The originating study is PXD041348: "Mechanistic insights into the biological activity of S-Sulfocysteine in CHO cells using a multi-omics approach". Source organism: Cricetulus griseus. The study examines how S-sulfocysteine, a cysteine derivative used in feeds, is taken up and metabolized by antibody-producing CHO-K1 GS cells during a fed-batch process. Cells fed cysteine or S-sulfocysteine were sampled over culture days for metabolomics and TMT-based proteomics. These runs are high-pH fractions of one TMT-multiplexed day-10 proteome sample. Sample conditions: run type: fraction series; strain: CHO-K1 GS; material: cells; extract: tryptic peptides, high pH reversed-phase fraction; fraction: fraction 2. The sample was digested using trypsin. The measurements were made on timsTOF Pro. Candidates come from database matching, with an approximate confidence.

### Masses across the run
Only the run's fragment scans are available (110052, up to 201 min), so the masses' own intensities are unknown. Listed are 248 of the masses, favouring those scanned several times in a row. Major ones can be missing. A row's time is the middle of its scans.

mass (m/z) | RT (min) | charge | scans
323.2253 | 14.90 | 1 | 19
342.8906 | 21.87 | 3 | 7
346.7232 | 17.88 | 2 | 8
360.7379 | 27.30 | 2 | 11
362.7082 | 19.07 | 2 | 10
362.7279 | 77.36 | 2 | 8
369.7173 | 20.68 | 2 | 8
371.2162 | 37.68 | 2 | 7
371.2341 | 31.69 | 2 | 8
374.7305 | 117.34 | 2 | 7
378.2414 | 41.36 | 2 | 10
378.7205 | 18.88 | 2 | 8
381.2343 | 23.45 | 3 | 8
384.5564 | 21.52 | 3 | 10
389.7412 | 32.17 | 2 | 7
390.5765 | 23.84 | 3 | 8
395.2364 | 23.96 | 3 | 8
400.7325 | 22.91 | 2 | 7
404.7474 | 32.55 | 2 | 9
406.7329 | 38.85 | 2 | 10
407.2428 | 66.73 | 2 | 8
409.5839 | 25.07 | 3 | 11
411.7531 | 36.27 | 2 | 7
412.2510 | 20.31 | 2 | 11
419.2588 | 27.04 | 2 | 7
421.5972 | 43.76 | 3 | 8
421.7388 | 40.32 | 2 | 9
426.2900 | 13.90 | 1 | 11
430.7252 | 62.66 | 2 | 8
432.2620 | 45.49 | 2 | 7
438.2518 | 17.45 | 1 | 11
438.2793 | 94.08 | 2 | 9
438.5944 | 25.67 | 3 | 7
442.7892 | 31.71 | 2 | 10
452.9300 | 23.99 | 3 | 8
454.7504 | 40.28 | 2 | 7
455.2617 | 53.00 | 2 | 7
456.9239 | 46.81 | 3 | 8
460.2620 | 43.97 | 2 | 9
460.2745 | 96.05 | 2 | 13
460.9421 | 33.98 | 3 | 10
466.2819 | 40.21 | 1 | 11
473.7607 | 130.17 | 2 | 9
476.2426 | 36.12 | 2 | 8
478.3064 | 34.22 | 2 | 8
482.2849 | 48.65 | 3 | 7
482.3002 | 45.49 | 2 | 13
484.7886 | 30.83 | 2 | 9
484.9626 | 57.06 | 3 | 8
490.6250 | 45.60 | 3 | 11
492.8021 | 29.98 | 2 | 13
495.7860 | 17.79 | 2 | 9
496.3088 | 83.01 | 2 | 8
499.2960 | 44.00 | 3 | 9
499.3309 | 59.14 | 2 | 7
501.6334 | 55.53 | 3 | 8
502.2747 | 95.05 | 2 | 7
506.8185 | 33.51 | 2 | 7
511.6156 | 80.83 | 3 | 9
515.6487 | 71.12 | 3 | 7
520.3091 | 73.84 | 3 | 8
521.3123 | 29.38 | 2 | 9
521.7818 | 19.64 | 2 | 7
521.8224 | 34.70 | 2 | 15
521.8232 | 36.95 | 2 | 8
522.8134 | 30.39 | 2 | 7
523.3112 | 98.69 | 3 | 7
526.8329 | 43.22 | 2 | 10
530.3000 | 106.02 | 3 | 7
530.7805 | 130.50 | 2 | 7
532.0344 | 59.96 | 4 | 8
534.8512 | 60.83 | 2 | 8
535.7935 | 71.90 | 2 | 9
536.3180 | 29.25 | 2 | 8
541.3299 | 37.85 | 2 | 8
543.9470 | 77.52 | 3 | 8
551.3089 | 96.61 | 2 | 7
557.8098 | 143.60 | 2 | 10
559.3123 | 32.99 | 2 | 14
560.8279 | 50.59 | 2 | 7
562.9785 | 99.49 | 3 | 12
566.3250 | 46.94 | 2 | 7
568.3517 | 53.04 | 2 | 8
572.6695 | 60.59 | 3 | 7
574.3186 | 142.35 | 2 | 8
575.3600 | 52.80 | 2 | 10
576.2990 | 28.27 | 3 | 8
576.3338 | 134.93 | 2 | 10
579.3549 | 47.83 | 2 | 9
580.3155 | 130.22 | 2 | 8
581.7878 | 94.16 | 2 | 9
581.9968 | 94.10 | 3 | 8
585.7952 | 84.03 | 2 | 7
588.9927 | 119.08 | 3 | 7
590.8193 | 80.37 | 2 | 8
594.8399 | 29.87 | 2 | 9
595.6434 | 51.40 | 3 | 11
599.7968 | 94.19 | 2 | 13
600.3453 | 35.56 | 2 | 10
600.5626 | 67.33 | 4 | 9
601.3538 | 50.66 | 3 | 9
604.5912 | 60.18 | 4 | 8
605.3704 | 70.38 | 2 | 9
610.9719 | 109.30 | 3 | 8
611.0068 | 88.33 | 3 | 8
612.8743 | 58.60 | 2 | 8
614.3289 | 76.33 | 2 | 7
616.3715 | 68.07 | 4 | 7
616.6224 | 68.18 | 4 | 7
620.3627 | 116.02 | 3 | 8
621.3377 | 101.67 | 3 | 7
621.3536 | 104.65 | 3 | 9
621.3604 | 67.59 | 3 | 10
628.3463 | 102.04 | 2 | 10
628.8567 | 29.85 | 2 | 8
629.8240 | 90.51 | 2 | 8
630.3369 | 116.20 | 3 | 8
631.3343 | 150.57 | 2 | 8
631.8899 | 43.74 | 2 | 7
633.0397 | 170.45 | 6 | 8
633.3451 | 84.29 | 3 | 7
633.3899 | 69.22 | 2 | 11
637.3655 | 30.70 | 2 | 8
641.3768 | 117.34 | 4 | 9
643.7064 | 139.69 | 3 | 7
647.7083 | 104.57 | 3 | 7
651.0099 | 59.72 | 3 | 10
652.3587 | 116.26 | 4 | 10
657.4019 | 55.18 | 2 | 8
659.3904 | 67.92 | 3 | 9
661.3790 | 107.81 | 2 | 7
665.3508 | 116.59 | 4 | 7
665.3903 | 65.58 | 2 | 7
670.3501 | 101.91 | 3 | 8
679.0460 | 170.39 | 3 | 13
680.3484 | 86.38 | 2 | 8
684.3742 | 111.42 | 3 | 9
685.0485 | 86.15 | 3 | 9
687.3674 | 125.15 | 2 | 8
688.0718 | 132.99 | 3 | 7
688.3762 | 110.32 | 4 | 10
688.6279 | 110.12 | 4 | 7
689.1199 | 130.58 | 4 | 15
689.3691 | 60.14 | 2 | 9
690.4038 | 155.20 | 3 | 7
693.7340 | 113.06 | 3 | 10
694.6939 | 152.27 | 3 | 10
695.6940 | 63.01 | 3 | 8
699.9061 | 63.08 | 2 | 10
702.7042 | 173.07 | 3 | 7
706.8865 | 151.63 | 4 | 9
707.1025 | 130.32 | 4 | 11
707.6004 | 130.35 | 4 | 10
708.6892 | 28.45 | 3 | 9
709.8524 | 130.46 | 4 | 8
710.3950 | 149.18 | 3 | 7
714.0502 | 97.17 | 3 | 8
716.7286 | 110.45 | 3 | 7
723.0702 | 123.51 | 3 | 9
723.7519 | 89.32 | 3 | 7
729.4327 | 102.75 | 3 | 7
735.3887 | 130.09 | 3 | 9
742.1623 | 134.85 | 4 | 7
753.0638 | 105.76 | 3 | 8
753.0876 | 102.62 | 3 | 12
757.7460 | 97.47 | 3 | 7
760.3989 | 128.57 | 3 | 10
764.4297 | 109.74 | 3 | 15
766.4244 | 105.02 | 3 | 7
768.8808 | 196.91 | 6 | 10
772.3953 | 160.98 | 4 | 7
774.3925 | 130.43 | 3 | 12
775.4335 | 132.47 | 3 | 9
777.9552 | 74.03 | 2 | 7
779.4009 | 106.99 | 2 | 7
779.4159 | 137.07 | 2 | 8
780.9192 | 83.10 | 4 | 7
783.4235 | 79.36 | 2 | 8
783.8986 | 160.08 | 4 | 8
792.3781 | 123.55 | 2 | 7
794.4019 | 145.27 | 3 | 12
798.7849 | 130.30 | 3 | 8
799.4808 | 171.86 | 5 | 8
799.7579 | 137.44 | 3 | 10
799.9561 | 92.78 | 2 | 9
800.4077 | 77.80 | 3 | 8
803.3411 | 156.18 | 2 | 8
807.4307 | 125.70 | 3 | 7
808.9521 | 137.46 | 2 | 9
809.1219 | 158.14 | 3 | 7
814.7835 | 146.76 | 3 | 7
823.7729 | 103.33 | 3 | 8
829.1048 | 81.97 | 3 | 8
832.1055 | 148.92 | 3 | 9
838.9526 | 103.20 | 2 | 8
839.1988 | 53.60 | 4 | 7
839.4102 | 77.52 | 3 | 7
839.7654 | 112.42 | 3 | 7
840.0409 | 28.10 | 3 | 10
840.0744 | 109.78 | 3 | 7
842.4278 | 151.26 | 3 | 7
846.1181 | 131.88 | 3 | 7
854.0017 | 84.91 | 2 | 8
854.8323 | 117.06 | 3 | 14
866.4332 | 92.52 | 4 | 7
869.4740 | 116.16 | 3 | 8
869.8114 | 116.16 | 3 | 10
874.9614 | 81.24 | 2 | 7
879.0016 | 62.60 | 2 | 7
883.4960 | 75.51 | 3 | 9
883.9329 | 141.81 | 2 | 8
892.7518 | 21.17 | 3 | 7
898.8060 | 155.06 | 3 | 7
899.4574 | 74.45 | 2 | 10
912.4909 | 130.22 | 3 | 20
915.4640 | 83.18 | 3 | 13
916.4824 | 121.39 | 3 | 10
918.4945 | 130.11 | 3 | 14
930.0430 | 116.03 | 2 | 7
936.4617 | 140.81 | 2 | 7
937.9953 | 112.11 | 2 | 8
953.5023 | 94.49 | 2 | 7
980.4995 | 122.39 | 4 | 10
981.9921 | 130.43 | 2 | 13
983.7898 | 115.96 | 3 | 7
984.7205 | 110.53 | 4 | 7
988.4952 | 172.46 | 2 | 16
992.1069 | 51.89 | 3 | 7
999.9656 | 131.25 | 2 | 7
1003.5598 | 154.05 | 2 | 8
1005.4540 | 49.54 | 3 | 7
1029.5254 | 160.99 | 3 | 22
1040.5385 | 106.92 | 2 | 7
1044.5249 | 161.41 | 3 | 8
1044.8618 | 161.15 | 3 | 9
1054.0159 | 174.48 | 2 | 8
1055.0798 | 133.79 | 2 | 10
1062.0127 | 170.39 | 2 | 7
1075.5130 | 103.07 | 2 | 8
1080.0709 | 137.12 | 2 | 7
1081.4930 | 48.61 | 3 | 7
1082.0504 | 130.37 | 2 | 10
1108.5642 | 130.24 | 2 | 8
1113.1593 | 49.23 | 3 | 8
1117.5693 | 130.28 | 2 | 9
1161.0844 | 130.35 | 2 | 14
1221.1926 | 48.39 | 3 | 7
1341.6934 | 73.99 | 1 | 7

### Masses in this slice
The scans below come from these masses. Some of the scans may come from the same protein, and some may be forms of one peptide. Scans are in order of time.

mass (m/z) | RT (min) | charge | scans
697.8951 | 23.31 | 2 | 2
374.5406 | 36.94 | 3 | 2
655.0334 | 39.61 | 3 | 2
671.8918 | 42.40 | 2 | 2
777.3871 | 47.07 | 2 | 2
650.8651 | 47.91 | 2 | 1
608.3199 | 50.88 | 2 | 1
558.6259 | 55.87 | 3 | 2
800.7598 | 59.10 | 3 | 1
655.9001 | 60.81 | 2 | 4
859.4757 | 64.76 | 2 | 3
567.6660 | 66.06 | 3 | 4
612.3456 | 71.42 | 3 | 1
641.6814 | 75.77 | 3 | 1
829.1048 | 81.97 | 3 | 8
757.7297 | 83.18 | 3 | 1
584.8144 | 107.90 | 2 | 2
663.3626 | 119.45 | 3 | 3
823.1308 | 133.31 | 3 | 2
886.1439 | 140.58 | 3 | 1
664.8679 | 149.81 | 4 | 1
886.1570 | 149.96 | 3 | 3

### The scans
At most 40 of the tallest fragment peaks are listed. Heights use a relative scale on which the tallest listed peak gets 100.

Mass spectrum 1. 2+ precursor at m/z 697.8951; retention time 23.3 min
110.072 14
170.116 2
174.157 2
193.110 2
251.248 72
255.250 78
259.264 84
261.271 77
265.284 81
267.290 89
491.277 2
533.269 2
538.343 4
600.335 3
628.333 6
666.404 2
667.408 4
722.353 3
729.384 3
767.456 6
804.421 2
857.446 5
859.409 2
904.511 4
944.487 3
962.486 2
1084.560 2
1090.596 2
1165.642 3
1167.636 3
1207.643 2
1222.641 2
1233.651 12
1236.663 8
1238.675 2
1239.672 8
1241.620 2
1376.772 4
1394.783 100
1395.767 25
Sequence: (tmtpro)-GEHTQSK(tmtpro)
Est. probability: 90%
Assignments:
110.072 14 imm(H)
170.116 2 none
174.157 2 none
193.110 2 none
251.248 72 none
255.250 78 none
259.264 84 none
261.271 77 none
265.284 81 none
267.290 89 none
491.277 2 b(2)
533.269 2 none
538.343 4 y(2)
600.335 3 a(3)
628.333 6 b(3)
666.404 2 y(3)
667.408 4 none
722.353 3 none
729.384 3 b(4)
767.456 6 y(4)
804.421 2 none
857.446 5 b(5)
859.409 2 none
904.511 4 y(5)
944.487 3 b(6)
962.486 2 none
1084.560 2 none
1090.596 2 none
1165.642 3 none
1167.636 3 none
1207.643 2 none
1222.641 2 none
1233.651 12 none
1236.663 8 none
1238.675 2 none
1239.672 8 none
1241.620 2 none
1376.772 4 none
1394.783 100 parent
1395.767 25 none

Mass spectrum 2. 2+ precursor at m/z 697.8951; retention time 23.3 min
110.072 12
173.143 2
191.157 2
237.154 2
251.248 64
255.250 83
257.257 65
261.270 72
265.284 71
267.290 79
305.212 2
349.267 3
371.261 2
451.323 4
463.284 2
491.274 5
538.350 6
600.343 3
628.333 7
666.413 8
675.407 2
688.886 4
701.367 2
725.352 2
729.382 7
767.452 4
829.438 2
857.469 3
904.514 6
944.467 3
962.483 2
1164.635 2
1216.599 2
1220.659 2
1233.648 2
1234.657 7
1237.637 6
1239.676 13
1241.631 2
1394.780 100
Same precursor as scan 1 and at about the same time. Recurring here: that scan's b(2), b(3), b(4), b(6), y(2), y(3), y(4) and y(5).
Sequence: (tmtpro)-GEHTQSK(tmtpro)
Est. probability: 90%
Assignments:
110.072 12 imm(H)
173.143 2 none
191.157 2 none
237.154 2 none
251.248 64 none
255.250 83 none
257.257 65 none
261.270 72 none
265.284 71 none
267.290 79 none
305.212 2 tag ion
349.267 3 none
371.261 2 none
451.323 4 y(1)
463.284 2 a(2)
491.274 5 b(2)
538.350 6 y(2)
600.343 3 a(3)
628.333 7 b(3)
666.413 8 y(3)
675.407 2 none
688.886 4 parent-H2O++
701.367 2 none
725.352 2 none
729.382 7 b(4)
767.452 4 y(4)
829.438 2 none
857.469 3 none
904.514 6 y(5)
944.467 3 b(6)
962.483 2 none
1164.635 2 none
1216.599 2 none
1220.659 2 none
1233.648 2 none
1234.657 7 none
1237.637 6 none
1239.676 13 none
1241.631 2 none
1394.780 100 parent

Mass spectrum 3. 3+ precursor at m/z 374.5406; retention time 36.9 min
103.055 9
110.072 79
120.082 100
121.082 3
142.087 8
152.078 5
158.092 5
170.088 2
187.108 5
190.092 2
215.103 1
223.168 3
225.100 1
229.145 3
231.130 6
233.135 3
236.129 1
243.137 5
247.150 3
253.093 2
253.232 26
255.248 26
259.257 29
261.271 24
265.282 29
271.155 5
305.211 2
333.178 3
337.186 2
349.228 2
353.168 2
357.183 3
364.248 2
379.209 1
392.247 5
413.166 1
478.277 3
Sequence: (tmtpro)-SHDVGFR
Est. probability: 80%
Assignments:
103.055 9 none
110.072 79 imm(H)
120.082 100 imm(F)
121.082 3 none
142.087 8 none
152.078 5 none
158.092 5 y(1)-NH3
170.088 2 none
187.108 5 int(DV-CO)
190.092 2 none
215.103 1 int(DV)
223.168 3 none
225.100 1 int(HD-CO)
229.145 3 none
231.130 6 y(4)-NH3++
233.135 3 none
236.129 1 none
243.137 5 none
247.150 3 none
253.093 2 int(HD)
253.232 26 none
255.248 26 none
259.257 29 none
261.271 24 none
265.282 29 none
271.155 5 none
305.211 2 none
333.178 3 none
337.186 2 none
349.228 2 none
353.168 2 none
357.183 3 none
364.248 2 a(1)
379.209 1 y(3)
392.247 5 b(1)
413.166 1 none
478.277 3 y(4)

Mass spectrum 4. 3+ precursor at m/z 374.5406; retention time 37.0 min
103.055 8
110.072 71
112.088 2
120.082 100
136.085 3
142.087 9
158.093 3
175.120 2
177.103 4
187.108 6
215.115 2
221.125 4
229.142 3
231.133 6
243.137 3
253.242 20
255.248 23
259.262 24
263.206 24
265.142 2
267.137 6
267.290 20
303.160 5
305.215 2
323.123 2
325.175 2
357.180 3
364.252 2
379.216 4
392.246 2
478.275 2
Sequence: (tmtpro)-SHDVGFR
Est. probability: 90%
Assignments:
103.055 8 none
110.072 71 imm(H)
112.088 2 imm(R-NH3)
120.082 100 imm(F)
136.085 3 none
142.087 9 none
158.093 3 y(1)-NH3
175.120 2 y(1)
177.103 4 none
187.108 6 none
215.115 2 none
221.125 4 none
229.142 3 none
231.133 6 y(4)-NH3++
243.137 3 none
253.242 20 none
255.248 23 none
259.262 24 none
263.206 24 none
265.142 2 none
267.137 6 none
267.290 20 none
303.160 5 none
305.215 2 tag ion
323.123 2 none
325.175 2 none
357.180 3 none
364.252 2 a(1)
379.216 4 y(3)
392.246 2 b(1)
478.275 2 y(4)

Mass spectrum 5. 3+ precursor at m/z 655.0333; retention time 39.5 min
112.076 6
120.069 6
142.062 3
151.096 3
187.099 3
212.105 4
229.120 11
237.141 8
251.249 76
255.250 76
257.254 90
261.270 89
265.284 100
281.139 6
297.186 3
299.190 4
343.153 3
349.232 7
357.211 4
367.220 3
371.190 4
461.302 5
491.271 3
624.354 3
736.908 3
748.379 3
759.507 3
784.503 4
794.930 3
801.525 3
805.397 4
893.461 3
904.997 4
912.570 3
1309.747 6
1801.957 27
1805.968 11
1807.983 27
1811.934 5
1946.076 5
Sequence: (tmtpro)-ADQEGQTQPK(tmtpro)PR
Est. probability: 90%
Assignments:
112.076 6 none
120.069 6 none
142.062 3 none
151.096 3 none
187.099 3 none
212.105 4 none
229.120 11 none
237.141 8 none
251.249 76 none
255.250 76 none
257.254 90 none
261.270 89 none
265.284 100 none
281.139 6 none
297.186 3 none
299.190 4 none
343.153 3 none
349.232 7 none
357.211 4 none
367.220 3 none
371.190 4 none
461.302 5 none
491.271 3 b(2)
624.354 3 none
736.908 3 y(10)++
748.379 3 b(4)
759.507 3 none
784.503 4 y(4)-NH3
794.930 3 none
801.525 3 y(4)
805.397 4 b(5)
893.461 3 none
904.997 4 none
912.570 3 none
1309.747 6 none
1801.957 27 none
1805.968 11 none
1807.983 27 none
1811.934 5 none
1946.076 5 none

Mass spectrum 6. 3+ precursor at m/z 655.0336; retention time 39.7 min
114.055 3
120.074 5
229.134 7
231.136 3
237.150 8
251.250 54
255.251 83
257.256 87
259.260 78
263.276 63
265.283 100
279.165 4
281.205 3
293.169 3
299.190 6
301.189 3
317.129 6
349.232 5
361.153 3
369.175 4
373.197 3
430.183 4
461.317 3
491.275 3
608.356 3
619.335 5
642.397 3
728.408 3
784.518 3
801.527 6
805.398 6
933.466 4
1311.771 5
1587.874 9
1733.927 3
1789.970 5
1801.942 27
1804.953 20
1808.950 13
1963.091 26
Same precursor as scan 5 and at about the same time. Recurring here: scan 5's b(2), b(5) and y(4).
Sequence: (tmtpro)-ADQEGQTQPK(tmtpro)PR
Est. probability: 90%
Assignments:
114.055 3 none
120.074 5 none
229.134 7 none
231.136 3 none
237.150 8 none
251.250 54 none
255.251 83 none
257.256 87 none
259.260 78 none
263.276 63 none
265.283 100 none
279.165 4 none
281.205 3 none
293.169 3 none
299.190 6 none
301.189 3 none
317.129 6 none
349.232 5 none
361.153 3 none
369.175 4 none
373.197 3 none
430.183 4 none
461.317 3 none
491.275 3 b(2)
608.356 3 y(8)++
619.335 5 b(3)
642.397 3 none
728.408 3 y(10)-NH3++
784.518 3 none
801.527 6 y(4)
805.398 6 b(5)
933.466 4 b(6)
1311.771 5 none
1587.874 9 none
1733.927 3 none
1789.970 5 none
1801.942 27 none
1804.953 20 none
1808.950 13 none
1963.091 26 parent

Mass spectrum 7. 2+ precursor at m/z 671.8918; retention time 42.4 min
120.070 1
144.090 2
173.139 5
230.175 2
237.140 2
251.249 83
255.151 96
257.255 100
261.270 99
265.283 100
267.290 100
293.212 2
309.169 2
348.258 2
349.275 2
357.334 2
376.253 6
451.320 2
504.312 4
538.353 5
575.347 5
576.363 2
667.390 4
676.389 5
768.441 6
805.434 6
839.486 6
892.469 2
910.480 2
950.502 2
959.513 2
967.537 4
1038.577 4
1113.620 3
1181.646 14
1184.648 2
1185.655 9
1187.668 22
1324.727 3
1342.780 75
Sequence: (tmtpro)-AQATESK(tmtpro)
Est. probability: 90%
Assignments:
120.070 1 none
144.090 2 none
173.139 5 none
230.175 2 none
237.140 2 none
251.249 83 none
255.151 96 none
257.255 100 none
261.270 99 none
265.283 100 none
267.290 100 none
293.212 2 none
309.169 2 none
348.258 2 a(1)
349.275 2 none
357.334 2 none
376.253 6 b(1)
451.320 2 y(1)
504.312 4 b(2)
538.353 5 y(2)
575.347 5 b(3)
576.363 2 none
667.390 4 y(3)
676.389 5 b(4)
768.441 6 y(4)
805.434 6 b(5)
839.486 6 y(5)
892.469 2 b(6)
910.480 2 none
950.502 2 y(6)-NH3
959.513 2 none
967.537 4 y(6)
1038.577 4 none
1113.620 3 none
1181.646 14 none
1184.648 2 none
1185.655 9 none
1187.668 22 none
1324.727 3 none
1342.780 75 parent

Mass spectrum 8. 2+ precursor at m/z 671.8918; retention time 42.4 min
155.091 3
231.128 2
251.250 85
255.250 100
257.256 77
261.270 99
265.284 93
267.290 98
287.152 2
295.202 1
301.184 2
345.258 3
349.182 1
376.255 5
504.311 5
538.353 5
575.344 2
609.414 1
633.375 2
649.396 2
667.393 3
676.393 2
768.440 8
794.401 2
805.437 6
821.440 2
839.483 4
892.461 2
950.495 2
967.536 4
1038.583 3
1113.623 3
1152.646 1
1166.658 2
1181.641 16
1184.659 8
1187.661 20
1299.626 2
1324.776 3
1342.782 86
The same precursor as scan 7 and at about the same time. Recurring here: scan 7's b(4), b(5), b(6), y(2), y(3), y(4), y(5) and y(6).
Sequence: (tmtpro)-AQATESK(tmtpro)
Est. probability: 90%
Assignments:
155.091 3 none
231.128 2 none
251.250 85 none
255.250 100 none
257.256 77 none
261.270 99 none
265.284 93 none
267.290 98 none
287.152 2 none
295.202 1 none
301.184 2 none
345.258 3 none
349.182 1 none
376.255 5 b(1)
504.311 5 b(2)
538.353 5 y(2)
575.344 2 b(3)
609.414 1 none
633.375 2 none
649.396 2 y(3)-H2O
667.393 3 y(3)
676.393 2 b(4)
768.440 8 y(4)
794.401 2 none
805.437 6 b(5)
821.440 2 none
839.483 4 y(5)
892.461 2 b(6)
950.495 2 y(6)-NH3
967.536 4 y(6)
1038.583 3 none
1113.623 3 none
1152.646 1 none
1166.658 2 none
1181.641 16 none
1184.659 8 none
1187.661 20 none
1299.626 2 none
1324.776 3 none
1342.782 86 parent

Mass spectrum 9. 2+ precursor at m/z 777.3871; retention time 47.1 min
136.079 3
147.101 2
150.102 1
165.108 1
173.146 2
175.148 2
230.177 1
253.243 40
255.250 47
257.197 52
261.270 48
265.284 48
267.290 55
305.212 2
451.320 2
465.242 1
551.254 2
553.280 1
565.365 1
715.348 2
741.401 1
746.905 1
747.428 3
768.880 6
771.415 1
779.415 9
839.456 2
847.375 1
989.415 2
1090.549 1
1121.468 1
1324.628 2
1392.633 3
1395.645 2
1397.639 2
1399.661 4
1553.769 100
Sequence: (tmtpro)-C(cam)SYC(cam)NNK(tmtpro)
Est. probability: 90%
Assignments:
136.079 3 none
147.101 2 none
150.102 1 none
165.108 1 none
173.146 2 none
175.148 2 none
230.177 1 none
253.243 40 none
255.250 47 none
257.197 52 none
261.270 48 none
265.284 48 none
267.290 55 none
305.212 2 tag ion
451.320 2 y(1)
465.242 1 b(1)
551.254 2 none
553.280 1 none
565.365 1 y(2)
715.348 2 b(3)
741.401 1 none
746.905 1 none
747.428 3 none
768.880 6 parent-NH3++
771.415 1 none
779.415 9 none
839.456 2 none
847.375 1 none
989.415 2 b(5)
1090.549 1 none
1121.468 1 none
1324.628 2 none
1392.633 3 none
1395.645 2 none
1397.639 2 none
1399.661 4 none
1553.769 100 parent

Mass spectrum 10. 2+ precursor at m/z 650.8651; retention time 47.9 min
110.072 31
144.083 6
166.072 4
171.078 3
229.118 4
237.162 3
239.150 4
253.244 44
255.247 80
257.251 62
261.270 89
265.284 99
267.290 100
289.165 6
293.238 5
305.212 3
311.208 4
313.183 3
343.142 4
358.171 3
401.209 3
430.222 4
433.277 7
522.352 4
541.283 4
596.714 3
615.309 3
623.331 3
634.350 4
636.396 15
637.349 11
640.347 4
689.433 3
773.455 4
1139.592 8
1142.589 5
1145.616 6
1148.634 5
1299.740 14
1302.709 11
Sequence: unidentified

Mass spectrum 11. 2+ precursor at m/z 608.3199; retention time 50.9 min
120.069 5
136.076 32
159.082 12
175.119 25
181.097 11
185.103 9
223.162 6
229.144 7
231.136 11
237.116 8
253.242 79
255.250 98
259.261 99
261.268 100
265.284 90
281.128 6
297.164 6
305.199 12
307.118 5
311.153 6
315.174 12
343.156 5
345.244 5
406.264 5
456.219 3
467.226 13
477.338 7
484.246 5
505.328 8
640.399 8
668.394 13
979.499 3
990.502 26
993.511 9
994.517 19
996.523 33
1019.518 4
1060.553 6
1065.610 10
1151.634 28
Sequence: (tmtpro)-TVYPM(ox)ER
Est. probability: 90%
Assignments:
120.069 5 none
136.076 32 imm(Y)
159.082 12 none
175.119 25 y(1)
181.097 11 none
185.103 9 none
223.162 6 none
229.144 7 none
231.136 11 none
237.116 8 none
253.242 79 none
255.250 98 none
259.261 99 none
261.268 100 none
265.284 90 none
281.128 6 none
297.164 6 none
305.199 12 none
307.118 5 none
311.153 6 none
315.174 12 none
343.156 5 none
345.244 5 none
406.264 5 b(1)
456.219 3 none
467.226 13 none
477.338 7 a(2)
484.246 5 none
505.328 8 b(2)
640.399 8 a(3)
668.394 13 b(3)
979.499 3 none
990.502 26 none
993.511 9 none
994.517 19 none
996.523 33 none
1019.518 4 none
1060.553 6 none
1065.610 10 none
1151.634 28 none

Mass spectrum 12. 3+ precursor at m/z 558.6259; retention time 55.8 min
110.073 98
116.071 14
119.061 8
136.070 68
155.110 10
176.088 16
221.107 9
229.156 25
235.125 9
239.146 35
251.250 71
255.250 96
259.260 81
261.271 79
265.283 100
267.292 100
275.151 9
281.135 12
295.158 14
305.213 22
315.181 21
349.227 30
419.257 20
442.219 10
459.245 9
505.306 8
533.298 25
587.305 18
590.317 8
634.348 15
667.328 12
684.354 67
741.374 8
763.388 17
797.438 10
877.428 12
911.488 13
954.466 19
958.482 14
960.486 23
Sequence: (tmtpro)-NNTENLPQHFR
Est. probability: 99%
Assignments:
110.073 98 imm(H)
116.071 14 none
119.061 8 none
136.070 68 none
155.110 10 none
176.088 16 none
221.107 9 none
229.156 25 none
235.125 9 none
239.146 35 none
251.250 71 none
255.250 96 none
259.260 81 none
261.271 79 none
265.283 100 none
267.292 100 none
275.151 9 none
281.135 12 none
295.158 14 none
305.213 22 tag ion
315.181 21 none
349.227 30 none
419.257 20 b(1)
442.219 10 y(3)-NH3
459.245 9 y(3)
505.306 8 a(2)
533.298 25 b(2)
587.305 18 y(4)
590.317 8 none
634.348 15 b(3)
667.328 12 y(5)-NH3
684.354 67 y(5)
741.374 8 b(10)-H2O++
763.388 17 b(4)
797.438 10 y(6)
877.428 12 b(5)
911.488 13 y(7)
954.466 19 none
958.482 14 none
960.486 23 none

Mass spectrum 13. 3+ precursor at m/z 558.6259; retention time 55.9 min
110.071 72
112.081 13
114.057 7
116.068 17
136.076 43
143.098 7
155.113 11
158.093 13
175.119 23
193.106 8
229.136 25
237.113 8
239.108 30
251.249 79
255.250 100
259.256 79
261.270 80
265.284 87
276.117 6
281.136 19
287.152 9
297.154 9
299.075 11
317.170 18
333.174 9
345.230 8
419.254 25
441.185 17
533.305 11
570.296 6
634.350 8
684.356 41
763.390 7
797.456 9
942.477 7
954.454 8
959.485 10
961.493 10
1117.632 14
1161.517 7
The same precursor as scan 12 and at about the same time. Shared peaks include scan 12's b(1), b(2), b(3), b(4), y(5) and y(6).
Sequence: (tmtpro)-NNTENLPQHFR
Est. probability: 99%
Assignments:
110.071 72 imm(H)
112.081 13 none
114.057 7 none
116.068 17 none
136.076 43 none
143.098 7 none
155.113 11 none
158.093 13 y(1)-NH3
175.119 23 y(1)
193.106 8 none
229.136 25 none
237.113 8 none
239.108 30 none
251.249 79 none
255.250 100 none
259.256 79 none
261.270 80 none
265.284 87 none
276.117 6 none
281.136 19 none
287.152 9 none
297.154 9 none
299.075 11 none
317.170 18 none
333.174 9 none
345.230 8 none
419.254 25 b(1)
441.185 17 none
533.305 11 b(2)
570.296 6 none
634.350 8 b(3)
684.356 41 y(5)
763.390 7 b(4)
797.456 9 y(6)
942.477 7 none
954.454 8 none
959.485 10 none
961.493 10 none
1117.632 14 none
1161.517 7 none

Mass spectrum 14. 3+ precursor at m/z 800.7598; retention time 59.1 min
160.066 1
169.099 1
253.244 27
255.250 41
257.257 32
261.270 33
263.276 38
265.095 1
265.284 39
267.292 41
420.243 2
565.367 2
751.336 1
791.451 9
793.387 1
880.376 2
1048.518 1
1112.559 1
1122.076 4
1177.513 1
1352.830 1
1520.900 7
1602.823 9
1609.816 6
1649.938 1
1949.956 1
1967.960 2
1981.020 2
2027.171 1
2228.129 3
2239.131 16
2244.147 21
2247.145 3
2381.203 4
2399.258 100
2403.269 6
Sequence: (tmtpro)-DGNC(cam)EPAEK(tmtpro)PENK(tmtpro)
Est. probability: 90%
Assignments:
160.066 1 none
169.099 1 none
253.244 27 none
255.250 41 none
257.257 32 none
261.270 33 none
263.276 38 none
265.095 1 none
265.284 39 none
267.292 41 none
420.243 2 b(1)
565.367 2 y(2)
751.336 1 b(4)
791.451 9 y(4)
793.387 1 none
880.376 2 b(5)
1048.518 1 none
1112.559 1 none
1122.076 4 none
1177.513 1 b(8)
1352.830 1 none
1520.900 7 y(8)
1602.823 9 none
1609.816 6 b(9)
1649.938 1 y(9)
1949.956 1 b(12)
1967.960 2 none
1981.020 2 y(12)
2027.171 1 none
2228.129 3 none
2239.131 16 none
2244.147 21 none
2247.145 3 none
2381.203 4 none
2399.258 100 none
2403.269 6 none

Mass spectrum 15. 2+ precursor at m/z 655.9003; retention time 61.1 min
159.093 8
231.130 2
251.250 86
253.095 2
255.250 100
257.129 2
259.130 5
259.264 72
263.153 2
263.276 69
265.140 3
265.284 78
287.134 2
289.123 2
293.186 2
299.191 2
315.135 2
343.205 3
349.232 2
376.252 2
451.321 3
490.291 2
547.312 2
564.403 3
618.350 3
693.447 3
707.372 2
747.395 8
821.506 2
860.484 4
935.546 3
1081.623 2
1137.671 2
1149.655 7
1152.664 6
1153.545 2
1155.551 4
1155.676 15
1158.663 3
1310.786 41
Sequence: (tmtpro)-ANGAEIK(tmtpro)
Est. probability: 90%
Assignments:
159.093 8 none
231.130 2 none
251.250 86 none
253.095 2 none
255.250 100 none
257.129 2 none
259.130 5 none
259.264 72 none
263.153 2 none
263.276 69 none
265.140 3 none
265.284 78 none
287.134 2 none
289.123 2 none
293.186 2 none
299.191 2 none
315.135 2 none
343.205 3 none
349.232 2 none
376.252 2 b(1)
451.321 3 y(1)
490.291 2 b(2)
547.312 2 b(3)
564.403 3 y(2)
618.350 3 b(4)
693.447 3 y(3)
707.372 2 none
747.395 8 b(5)
821.506 2 y(5)
860.484 4 b(6)
935.546 3 y(6)
1081.623 2 none
1137.671 2 none
1149.655 7 none
1152.664 6 none
1153.545 2 none
1155.551 4 none
1155.676 15 none
1158.663 3 none
1310.786 41 parent

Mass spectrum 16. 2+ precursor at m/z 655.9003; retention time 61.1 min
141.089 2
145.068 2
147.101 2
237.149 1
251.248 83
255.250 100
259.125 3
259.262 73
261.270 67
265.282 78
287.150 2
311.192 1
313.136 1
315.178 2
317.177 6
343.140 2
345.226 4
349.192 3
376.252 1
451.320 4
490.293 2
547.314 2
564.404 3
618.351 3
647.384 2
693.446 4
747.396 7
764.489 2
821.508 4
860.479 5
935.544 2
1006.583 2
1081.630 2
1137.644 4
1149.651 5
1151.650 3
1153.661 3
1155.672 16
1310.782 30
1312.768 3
The same precursor as scan 15 and at about the same time. Shared peaks include scan 15's b(4), b(5), b(6), y(1), y(2), y(3), y(5) and y(6).
Sequence: (tmtpro)-ANGAEIK(tmtpro)
Est. probability: 90%
Assignments:
141.089 2 none
145.068 2 none
147.101 2 none
237.149 1 none
251.248 83 none
255.250 100 none
259.125 3 none
259.262 73 none
261.270 67 none
265.282 78 none
287.150 2 none
311.192 1 none
313.136 1 none
315.178 2 none
317.177 6 none
343.140 2 none
345.226 4 none
349.192 3 none
376.252 1 b(1)
451.320 4 y(1)
490.293 2 b(2)
547.314 2 b(3)
564.404 3 y(2)
618.351 3 b(4)
647.384 2 parent-NH3++
693.446 4 y(3)
747.396 7 b(5)
764.489 2 y(4)
821.508 4 y(5)
860.479 5 b(6)
935.544 2 y(6)
1006.583 2 none
1081.630 2 none
1137.644 4 none
1149.651 5 none
1151.650 3 none
1153.661 3 none
1155.672 16 none
1310.782 30 none
1312.768 3 none

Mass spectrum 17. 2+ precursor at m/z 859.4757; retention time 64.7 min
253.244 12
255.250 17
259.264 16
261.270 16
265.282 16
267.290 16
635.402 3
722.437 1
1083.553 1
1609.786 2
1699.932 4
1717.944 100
Sequence: (tmtpro)-TSSLSESSPSK(tmtpro)
Est. probability: 60%
Assignments:
253.244 12 none
255.250 17 none
259.264 16 none
261.270 16 none
265.282 16 none
267.290 16 none
635.402 3 y(3)
722.437 1 y(4)
1083.553 1 b(8)
1609.786 2 none
1699.932 4 none
1717.944 100 parent

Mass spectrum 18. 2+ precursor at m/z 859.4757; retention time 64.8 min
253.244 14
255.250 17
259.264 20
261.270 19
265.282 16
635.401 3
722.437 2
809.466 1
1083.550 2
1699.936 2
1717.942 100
Sequence: (tmtpro)-TSSLSESSPSK(tmtpro)
Est. probability: 90%
Assignments:
253.244 14 none
255.250 17 none
259.264 20 none
261.270 19 none
265.282 16 none
635.401 3 y(3)
722.437 2 y(4)
809.466 1 y(5)
1083.550 2 b(8)
1699.936 2 none
1717.942 100 parent

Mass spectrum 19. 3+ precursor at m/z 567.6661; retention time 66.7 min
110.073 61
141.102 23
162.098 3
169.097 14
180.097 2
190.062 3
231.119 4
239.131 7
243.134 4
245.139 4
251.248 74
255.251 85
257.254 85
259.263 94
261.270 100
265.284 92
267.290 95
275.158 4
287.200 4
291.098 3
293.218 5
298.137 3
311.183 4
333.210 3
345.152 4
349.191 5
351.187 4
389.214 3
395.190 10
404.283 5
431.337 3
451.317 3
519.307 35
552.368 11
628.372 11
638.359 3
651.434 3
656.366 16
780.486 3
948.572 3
Sequence: (tmtpro)-VDHPPAEVTK(tmtpro)
Est. probability: 99%
Assignments:
110.073 61 imm(H)
141.102 23 none
162.098 3 none
169.097 14 none
180.097 2 none
190.062 3 none
231.119 4 none
239.131 7 none
243.134 4 none
245.139 4 none
251.248 74 none
255.251 85 none
257.254 85 none
259.263 94 none
261.270 100 none
265.284 92 none
267.290 95 none
275.158 4 none
287.200 4 none
291.098 3 none
293.218 5 none
298.137 3 none
311.183 4 none
333.210 3 none
345.152 4 none
349.191 5 none
351.187 4 none
389.214 3 none
395.190 10 none
404.283 5 b(1)
431.337 3 none
451.317 3 y(1)
519.307 35 b(2)
552.368 11 y(2)
628.372 11 a(3)
638.359 3 b(3)-H2O
651.434 3 y(3)
656.366 16 b(3)
780.486 3 y(4)
948.572 3 y(6)

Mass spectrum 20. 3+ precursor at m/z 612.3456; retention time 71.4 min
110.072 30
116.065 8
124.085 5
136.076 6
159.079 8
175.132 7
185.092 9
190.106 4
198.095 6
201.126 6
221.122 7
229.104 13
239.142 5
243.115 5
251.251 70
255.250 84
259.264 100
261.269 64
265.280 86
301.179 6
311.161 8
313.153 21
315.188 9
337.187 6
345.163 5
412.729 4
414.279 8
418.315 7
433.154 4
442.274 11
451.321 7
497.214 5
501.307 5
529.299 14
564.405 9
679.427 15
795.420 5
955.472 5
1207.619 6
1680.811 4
Sequence: (tmtpro)-HSPSENSLDLK(tmtpro)
Est. probability: 90%
Assignments:
110.072 30 imm(H)
116.065 8 none
124.085 5 none
136.076 6 none
159.079 8 none
175.132 7 none
185.092 9 none
190.106 4 none
198.095 6 none
201.126 6 none
221.122 7 none
229.104 13 none
239.142 5 none
243.115 5 none
251.251 70 none
255.250 84 none
259.264 100 none
261.269 64 none
265.280 86 none
301.179 6 none
311.161 8 none
313.153 21 none
315.188 9 none
337.187 6 none
345.163 5 none
412.729 4 none
414.279 8 a(1)
418.315 7 none
433.154 4 none
442.274 11 b(1)
451.321 7 y(1)
497.214 5 none
501.307 5 a(2)
529.299 14 none
564.405 9 y(2)
679.427 15 y(3)
795.420 5 none
955.472 5 none
1207.619 6 none
1680.811 4 none

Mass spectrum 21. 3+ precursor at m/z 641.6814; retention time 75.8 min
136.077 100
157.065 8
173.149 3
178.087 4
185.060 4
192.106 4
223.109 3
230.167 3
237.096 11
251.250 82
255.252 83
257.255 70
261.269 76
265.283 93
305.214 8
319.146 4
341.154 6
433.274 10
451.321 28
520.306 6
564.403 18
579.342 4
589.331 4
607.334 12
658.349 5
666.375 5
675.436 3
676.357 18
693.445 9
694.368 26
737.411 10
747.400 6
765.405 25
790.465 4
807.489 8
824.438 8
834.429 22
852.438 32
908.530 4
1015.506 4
Sequence: (tmtpro)-QSSSASYTNELK(tmtpro)
Est. probability: 99%
Assignments:
136.077 100 imm(Y)
157.065 8 none
173.149 3 none
178.087 4 none
185.060 4 none
192.106 4 none
223.109 3 none
230.167 3 none
237.096 11 none
251.250 82 none
255.252 83 none
257.255 70 none
261.269 76 none
265.283 93 none
305.214 8 tag ion
319.146 4 none
341.154 6 none
433.274 10 b(1)
451.321 28 y(1)
520.306 6 b(2)
564.403 18 y(2)
579.342 4 a(3)
589.331 4 b(3)-H2O
607.334 12 b(3)
658.349 5 none
666.375 5 a(4)
675.436 3 y(3)-H2O
676.357 18 b(4)-H2O
693.445 9 y(3)
694.368 26 b(4)
737.411 10 a(5)
747.400 6 b(5)-H2O
765.405 25 b(5)
790.465 4 y(4)-NH3
807.489 8 y(4)
824.438 8 a(6)
834.429 22 b(6)-H2O
852.438 32 b(6)
908.530 4 y(5)
1015.506 4 b(7)

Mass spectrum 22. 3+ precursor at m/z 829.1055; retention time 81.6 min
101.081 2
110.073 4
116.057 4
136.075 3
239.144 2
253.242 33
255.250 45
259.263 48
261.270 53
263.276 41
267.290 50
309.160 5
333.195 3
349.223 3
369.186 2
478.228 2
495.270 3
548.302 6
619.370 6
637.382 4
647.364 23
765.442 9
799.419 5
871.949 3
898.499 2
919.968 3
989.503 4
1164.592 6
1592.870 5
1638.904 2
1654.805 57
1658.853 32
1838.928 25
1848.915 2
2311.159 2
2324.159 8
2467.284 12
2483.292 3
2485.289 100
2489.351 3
Sequence: (tmtpro)-ENVPPGPEVC(cam)ISHQEGK(tmtpro)
Est. probability: 90%
Assignments:
101.081 2 none
110.073 4 imm(H)
116.057 4 none
136.075 3 none
239.144 2 none
253.242 33 none
255.250 45 none
259.263 48 none
261.270 53 none
263.276 41 none
267.290 50 none
309.160 5 none
333.195 3 none
349.223 3 none
369.186 2 none
478.228 2 none
495.270 3 y(6)++
548.302 6 b(2)
619.370 6 a(3)
637.382 4 y(3)
647.364 23 b(3)
765.442 9 y(4)
799.419 5 none
871.949 3 none
898.499 2 b(6)
919.968 3 y(14)++
989.503 4 b(15)++
1164.592 6 none
1592.870 5 none
1638.904 2 none
1654.805 57 none
1658.853 32 none
1838.928 25 y(14)
1848.915 2 b(14)
2311.159 2 none
2324.159 8 none
2467.284 12 none
2483.292 3 none
2485.289 100 parent
2489.351 3 none

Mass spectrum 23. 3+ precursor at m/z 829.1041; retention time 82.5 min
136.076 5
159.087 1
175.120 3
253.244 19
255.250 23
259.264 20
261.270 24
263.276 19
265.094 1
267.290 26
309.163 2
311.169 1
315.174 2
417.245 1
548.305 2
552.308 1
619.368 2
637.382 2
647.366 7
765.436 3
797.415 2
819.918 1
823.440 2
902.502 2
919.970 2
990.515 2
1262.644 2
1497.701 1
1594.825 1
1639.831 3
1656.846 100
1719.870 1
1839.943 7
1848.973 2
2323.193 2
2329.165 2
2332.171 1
The same precursor as scan 22. Shared peaks include scan 22's b(3), y(3), y(4) and y(14)++.
Sequence: (tmtpro)-ENVPPGPEVC(cam)ISHQEGK(tmtpro)
Est. probability: 90%
Assignments:
136.076 5 none
159.087 1 none
175.120 3 none
253.244 19 none
255.250 23 none
259.264 20 none
261.270 24 none
263.276 19 none
265.094 1 none
267.290 26 none
309.163 2 none
311.169 1 none
315.174 2 none
417.245 1 none
548.305 2 none
552.308 1 none
619.368 2 a(3)
637.382 2 y(3)
647.366 7 b(3)
765.436 3 y(4)
797.415 2 none
819.918 1 none
823.440 2 none
902.502 2 y(5)
919.970 2 y(14)++
990.515 2 none
1262.644 2 y(8)
1497.701 1 none
1594.825 1 none
1639.831 3 none
1656.846 100 none
1719.870 1 none
1839.943 7 none
1848.973 2 none
2323.193 2 none
2329.165 2 none
2332.171 1 none

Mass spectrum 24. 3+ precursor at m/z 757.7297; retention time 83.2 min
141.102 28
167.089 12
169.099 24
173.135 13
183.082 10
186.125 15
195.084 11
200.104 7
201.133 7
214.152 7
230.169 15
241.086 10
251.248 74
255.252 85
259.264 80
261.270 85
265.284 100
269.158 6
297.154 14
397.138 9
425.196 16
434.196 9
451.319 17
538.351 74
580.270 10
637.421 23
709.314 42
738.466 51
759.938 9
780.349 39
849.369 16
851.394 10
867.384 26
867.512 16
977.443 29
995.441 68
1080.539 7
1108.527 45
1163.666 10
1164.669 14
Sequence: (tmtpro)-DC(cam)EASQLPAQETVSK(tmtpro)
Est. probability: 99%
Assignments:
141.102 28 none
167.089 12 none
169.099 24 none
173.135 13 none
183.082 10 none
186.125 15 none
195.084 11 none
200.104 7 int(AQ)
201.133 7 none
214.152 7 none
230.169 15 none
241.086 10 none
251.248 74 none
255.252 85 none
259.264 80 none
261.270 85 none
265.284 100 none
269.158 6 none
297.154 14 int(PAQ)
397.138 9 none
425.196 16 none
434.196 9 none
451.319 17 y(1)
538.351 74 y(2)
580.270 10 b(2)
637.421 23 y(3)
709.314 42 b(3)
738.466 51 y(4)
759.938 9 none
780.349 39 b(4)
849.369 16 b(5)-H2O
851.394 10 none
867.384 26 b(5)
867.512 16 y(5)
977.443 29 none
995.441 68 b(6)
1080.539 7 none
1108.527 45 b(7)
1163.666 10 y(8)
1164.669 14 y(8) iso1

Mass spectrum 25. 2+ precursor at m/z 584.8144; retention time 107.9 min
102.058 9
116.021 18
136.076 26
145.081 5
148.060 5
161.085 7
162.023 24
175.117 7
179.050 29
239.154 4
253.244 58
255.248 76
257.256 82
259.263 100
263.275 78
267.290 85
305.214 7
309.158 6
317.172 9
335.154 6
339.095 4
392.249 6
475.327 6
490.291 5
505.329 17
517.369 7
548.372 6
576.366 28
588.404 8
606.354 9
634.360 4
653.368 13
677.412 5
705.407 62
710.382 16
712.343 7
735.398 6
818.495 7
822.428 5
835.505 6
Sequence: (tmtpro)-SLAELTAC(cam)
Est. probability: 99%
Assignments:
102.058 9 none
116.021 18 none
136.076 26 none
145.081 5 none
148.060 5 none
161.085 7 none
162.023 24 none
175.117 7 none
179.050 29 y(1)
239.154 4 none
253.244 58 none
255.248 76 none
257.256 82 none
259.263 100 none
263.275 78 none
267.290 85 none
305.214 7 tag ion
309.158 6 none
317.172 9 none
335.154 6 none
339.095 4 none
392.249 6 b(1)
475.327 6 none
490.291 5 none
505.329 17 b(2)
517.369 7 none
548.372 6 a(3)
576.366 28 b(3)
588.404 8 none
606.354 9 none
634.360 4 none
653.368 13 none
677.412 5 a(4)
705.407 62 b(4)
710.382 16 none
712.343 7 none
735.398 6 none
818.495 7 b(5)
822.428 5 none
835.505 6 none

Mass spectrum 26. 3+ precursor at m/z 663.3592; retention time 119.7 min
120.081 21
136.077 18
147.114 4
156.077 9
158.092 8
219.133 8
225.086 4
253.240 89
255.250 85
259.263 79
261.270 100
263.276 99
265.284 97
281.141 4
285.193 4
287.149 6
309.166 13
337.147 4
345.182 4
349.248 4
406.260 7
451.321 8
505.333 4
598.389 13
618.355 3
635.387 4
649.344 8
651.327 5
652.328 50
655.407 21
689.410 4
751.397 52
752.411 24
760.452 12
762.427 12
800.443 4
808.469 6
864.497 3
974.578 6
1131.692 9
Sequence: (tmtpro)-TMDVIAEGDPGFK(tmtpro)
Est. probability: 99%
Assignments:
120.081 21 imm(F)
136.077 18 none
147.114 4 none
156.077 9 none
158.092 8 none
219.133 8 none
225.086 4 none
253.240 89 none
255.250 85 none
259.263 79 none
261.270 100 none
263.276 99 none
265.284 97 none
281.141 4 none
285.193 4 none
287.149 6 none
309.166 13 none
337.147 4 none
345.182 4 none
349.248 4 none
406.260 7 b(1)
451.321 8 y(1)
505.333 4 none
598.389 13 y(2)
618.355 3 none
635.387 4 none
649.344 8 none
651.327 5 none
652.328 50 b(3)
655.407 21 y(3)
689.410 4 none
751.397 52 b(4)
752.411 24 none
760.452 12 none
762.427 12 none
800.443 4 none
808.469 6 none
864.497 3 b(5)
974.578 6 none
1131.692 9 none

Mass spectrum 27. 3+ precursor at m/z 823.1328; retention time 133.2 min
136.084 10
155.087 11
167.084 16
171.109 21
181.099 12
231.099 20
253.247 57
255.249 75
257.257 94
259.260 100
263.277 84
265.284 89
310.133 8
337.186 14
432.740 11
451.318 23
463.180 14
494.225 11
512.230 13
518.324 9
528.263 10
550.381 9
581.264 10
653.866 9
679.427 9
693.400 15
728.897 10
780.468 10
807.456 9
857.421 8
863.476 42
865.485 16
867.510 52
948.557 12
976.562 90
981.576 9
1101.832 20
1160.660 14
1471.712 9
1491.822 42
Sequence: (tmtpro)-AETSLGIPSPTEISTEVK(tmtpro)
Est. probability: 90%
Assignments:
136.084 10 none
155.087 11 none
167.084 16 none
171.109 21 none
181.099 12 none
231.099 20 none
253.247 57 none
255.249 75 none
257.257 94 none
259.260 100 none
263.277 84 none
265.284 89 none
310.133 8 none
337.186 14 none
432.740 11 none
451.318 23 y(1)
463.180 14 none
494.225 11 none
512.230 13 int(PSPTE)
518.324 9 none
528.263 10 int(PTEIS)
550.381 9 y(2)
581.264 10 none
653.866 9 none
679.427 9 y(3)
693.400 15 none
728.897 10 none
780.468 10 y(4)
807.456 9 none
857.421 8 none
863.476 42 b(6)
865.485 16 none
867.510 52 y(5)
948.557 12 none
976.562 90 b(7)
981.576 9 none
1101.832 20 none
1160.660 14 b(9)
1471.712 9 none
1491.822 42 y(11)

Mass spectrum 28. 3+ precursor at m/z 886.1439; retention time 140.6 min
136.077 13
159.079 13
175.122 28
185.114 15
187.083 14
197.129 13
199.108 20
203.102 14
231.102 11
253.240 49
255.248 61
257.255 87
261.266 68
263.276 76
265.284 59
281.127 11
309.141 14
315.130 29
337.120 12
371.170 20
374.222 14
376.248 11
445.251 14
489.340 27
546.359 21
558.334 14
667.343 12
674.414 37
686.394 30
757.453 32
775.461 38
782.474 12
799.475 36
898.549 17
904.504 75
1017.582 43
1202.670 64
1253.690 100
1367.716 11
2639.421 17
Sequence: (tmtpro)-AIGQTELNASNPEEVLQLAAQR
Est. probability: 99%
Assignments:
136.077 13 none
159.079 13 none
175.122 28 y(1)
185.114 15 none
187.083 14 none
197.129 13 none
199.108 20 none
203.102 14 none
231.102 11 none
253.240 49 none
255.248 61 none
257.255 87 none
261.266 68 none
263.276 76 none
265.284 59 none
281.127 11 none
309.141 14 none
315.130 29 none
337.120 12 none
371.170 20 none
374.222 14 y(3)
376.248 11 b(1)
445.251 14 y(4)
489.340 27 b(2)
546.359 21 b(3)
558.334 14 y(5)
667.343 12 none
674.414 37 b(4)
686.394 30 y(6)
757.453 32 b(5)-H2O
775.461 38 b(5)
782.474 12 none
799.475 36 y(7)
898.549 17 y(8)
904.504 75 b(6)
1017.582 43 b(7)
1202.670 64 b(9)
1253.690 100 y(11)
1367.716 11 y(12)
2639.421 17 none

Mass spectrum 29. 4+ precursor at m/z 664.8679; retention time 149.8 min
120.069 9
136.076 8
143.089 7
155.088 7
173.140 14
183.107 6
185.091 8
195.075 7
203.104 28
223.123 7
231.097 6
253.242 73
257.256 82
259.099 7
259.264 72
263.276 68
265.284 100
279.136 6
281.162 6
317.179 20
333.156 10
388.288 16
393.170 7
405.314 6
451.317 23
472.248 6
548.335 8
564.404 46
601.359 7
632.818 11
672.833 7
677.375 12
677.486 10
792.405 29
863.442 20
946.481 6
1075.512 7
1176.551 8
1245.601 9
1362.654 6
Sequence: (ac)-SDK(tmtpro)DATETSVVTEAAQILK(tmtpro)
Est. probability: 90%
Assignments:
120.069 9 none
136.076 8 none
143.089 7 none
155.088 7 none
173.140 14 none
183.107 6 none
185.091 8 none
195.075 7 none
203.104 28 none
223.123 7 none
231.097 6 none
253.242 73 none
257.256 82 none
259.099 7 none
259.264 72 none
263.276 68 none
265.284 100 none
279.136 6 none
281.162 6 none
317.179 20 none
333.156 10 none
388.288 16 none
393.170 7 none
405.314 6 none
451.317 23 y(1)
472.248 6 none
548.335 8 none
564.404 46 y(2)
601.359 7 none
632.818 11 none
672.833 7 none
677.375 12 b(3)
677.486 10 y(3)
792.405 29 b(4)
863.442 20 b(5)
946.481 6 b(6)-H2O
1075.512 7 b(7)-H2O
1176.551 8 none
1245.601 9 none
1362.654 6 b(10)-H2O

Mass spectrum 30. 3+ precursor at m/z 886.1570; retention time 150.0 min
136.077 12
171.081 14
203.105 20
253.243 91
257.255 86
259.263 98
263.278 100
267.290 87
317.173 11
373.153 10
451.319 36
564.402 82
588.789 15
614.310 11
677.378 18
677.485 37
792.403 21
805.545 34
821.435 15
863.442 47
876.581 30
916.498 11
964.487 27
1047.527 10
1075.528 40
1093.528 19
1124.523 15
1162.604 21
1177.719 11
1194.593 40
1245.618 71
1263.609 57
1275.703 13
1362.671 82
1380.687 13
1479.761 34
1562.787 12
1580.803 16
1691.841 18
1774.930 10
The same neutral mass as scan 29, at another charge and at about the same time. The peaks in common include scan 29's b(3), b(4), b(5), y(1), y(2) and y(3).
Sequence: (ac)-SDK(tmtpro)DATETSVVTEAAQILK(tmtpro)
Est. probability: 99%
Assignments:
136.077 12 none
171.081 14 none
203.105 20 none
253.243 91 none
257.255 86 none
259.263 98 none
263.278 100 none
267.290 87 none
317.173 11 none
373.153 10 none
451.319 36 y(1)
564.402 82 y(2)
588.789 15 b(8)-H2O++
614.310 11 none
677.378 18 b(3)
677.485 37 y(3)
792.403 21 b(4)
805.545 34 y(4)
821.435 15 none
863.442 47 b(5)
876.581 30 y(5)
916.498 11 none
964.487 27 b(6)
1047.527 10 none
1075.528 40 b(7)-H2O
1093.528 19 b(7)
1124.523 15 none
1162.604 21 none
1177.719 11 y(8)
1194.593 40 none
1245.618 71 none
1263.609 57 b(9)-H2O
1275.703 13 none
1362.671 82 b(10)-H2O
1380.687 13 b(10)
1479.761 34 b(11)
1562.787 12 b(12)-H2O
1580.803 16 b(12)
1691.841 18 b(13)-H2O
1774.930 10 none

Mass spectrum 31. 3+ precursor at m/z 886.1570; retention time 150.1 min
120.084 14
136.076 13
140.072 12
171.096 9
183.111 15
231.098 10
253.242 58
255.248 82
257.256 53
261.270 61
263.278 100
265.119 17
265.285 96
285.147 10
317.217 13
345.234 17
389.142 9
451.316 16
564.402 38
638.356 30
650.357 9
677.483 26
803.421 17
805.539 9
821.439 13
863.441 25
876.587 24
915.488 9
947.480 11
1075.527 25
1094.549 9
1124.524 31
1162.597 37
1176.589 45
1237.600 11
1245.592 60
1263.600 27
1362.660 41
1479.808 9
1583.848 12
The same precursor as scan 30 and at about the same time. Shared peaks include scan 30's b(5), y(1), y(2), y(3), y(4) and y(5).
Sequence: (ac)-SDK(tmtpro)DATETSVVTEAAQILK(tmtpro)
Est. probability: 90%
Assignments:
120.084 14 none
136.076 13 none
140.072 12 none
171.096 9 none
183.111 15 none
231.098 10 none
253.242 58 none
255.248 82 none
257.256 53 none
261.270 61 none
263.278 100 none
265.119 17 none
265.285 96 none
285.147 10 none
317.217 13 none
345.234 17 none
389.142 9 none
451.316 16 y(1)
564.402 38 y(2)
638.356 30 none
650.357 9 none
677.483 26 y(3)
803.421 17 none
805.539 9 y(4)
821.439 13 none
863.441 25 b(5)
876.587 24 y(5)
915.488 9 none
947.480 11 none
1075.527 25 b(7)-H2O
1094.549 9 b(18)-H2O++
1124.524 31 none
1162.597 37 none
1176.589 45 none
1237.600 11 none
1245.592 60 none
1263.600 27 b(9)-H2O
1362.660 41 b(10)-H2O
1479.808 9 none
1583.848 12 none

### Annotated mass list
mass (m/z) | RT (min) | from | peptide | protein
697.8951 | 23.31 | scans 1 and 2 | (tmtpro)-GEHTQSK(tmtpro) | Lima1
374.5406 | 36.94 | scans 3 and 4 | (tmtpro)-SHDVGFR | Lima1
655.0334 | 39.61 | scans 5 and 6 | (tmtpro)-ADQEGQTQPK(tmtpro)PR | Lima1
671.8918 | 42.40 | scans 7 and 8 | (tmtpro)-AQATESK(tmtpro) | Lima1
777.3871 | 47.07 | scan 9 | (tmtpro)-C(cam)SYC(cam)NNK(tmtpro) | Lima1
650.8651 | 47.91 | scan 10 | unassigned | -
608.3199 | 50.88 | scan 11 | (tmtpro)-TVYPM(ox)ER | Lima1
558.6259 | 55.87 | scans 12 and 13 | (tmtpro)-NNTENLPQHFR | Lima1
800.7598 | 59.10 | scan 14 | (tmtpro)-DGNC(cam)EPAEK(tmtpro)PENK(tmtpro) | Fam114a2
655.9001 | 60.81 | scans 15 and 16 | (tmtpro)-ANGAEIK(tmtpro) | Lima1
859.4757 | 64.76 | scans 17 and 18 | (tmtpro)-TSSLSESSPSK(tmtpro) | Lima1
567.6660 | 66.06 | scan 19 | (tmtpro)-VDHPPAEVTK(tmtpro) | Lima1
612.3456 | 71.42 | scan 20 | (tmtpro)-HSPSENSLDLK(tmtpro) | Lima1
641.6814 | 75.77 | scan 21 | (tmtpro)-QSSSASYTNELK(tmtpro) | Lima1
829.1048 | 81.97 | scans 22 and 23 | (tmtpro)-ENVPPGPEVC(cam)ISHQEGK(tmtpro) | Lima1
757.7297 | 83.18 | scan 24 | (tmtpro)-DC(cam)EASQLPAQETVSK(tmtpro) | Fam114a2
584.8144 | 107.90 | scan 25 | (tmtpro)-SLAELTAC(cam) | Fam114a2
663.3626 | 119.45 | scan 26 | (tmtpro)-TMDVIAEGDPGFK(tmtpro) | Fam114a2
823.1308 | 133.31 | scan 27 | (tmtpro)-AETSLGIPSPTEISTEVK(tmtpro) | Fam114a2
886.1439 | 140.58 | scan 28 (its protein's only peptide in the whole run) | (tmtpro)-AIGQTELNASNPEEVLQLAAQR | Ints8 (rests on one peptide)
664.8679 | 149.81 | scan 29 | (ac)-SDK(tmtpro)DATETSVVTEAAQILK(tmtpro) | Fam114a2
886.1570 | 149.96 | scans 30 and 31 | (ac)-SDK(tmtpro)DATETSVVTEAAQILK(tmtpro) | Fam114a2

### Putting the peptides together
- Scans 1, 2, 4, 5, 6, 7, 8, 9, 11, 12, 13, 15, 16, 18, 19, 20, 21, 22 and 23: 13 peptides of LIM domain and actin binding 1 (Lima1, G3HX69). These scans cover residues 55-65, 101-110, 118-129, 142-159, 204-210, 281-299, 307-323, 367-377, 396-402, 417-423 and 726-732 of its 759 residues. Scans 3 and 17 may belong here too.
- Scans 14, 24, 25, 26, 27, 29, 30 and 31: 6 peptides of Protein FAM114A2 isoform X1 (Fam114a2, A0A9J7GD45). These scans cover residues 10-41, 59-73, 112-129, 181-193 and 377-384 of its 501 residues.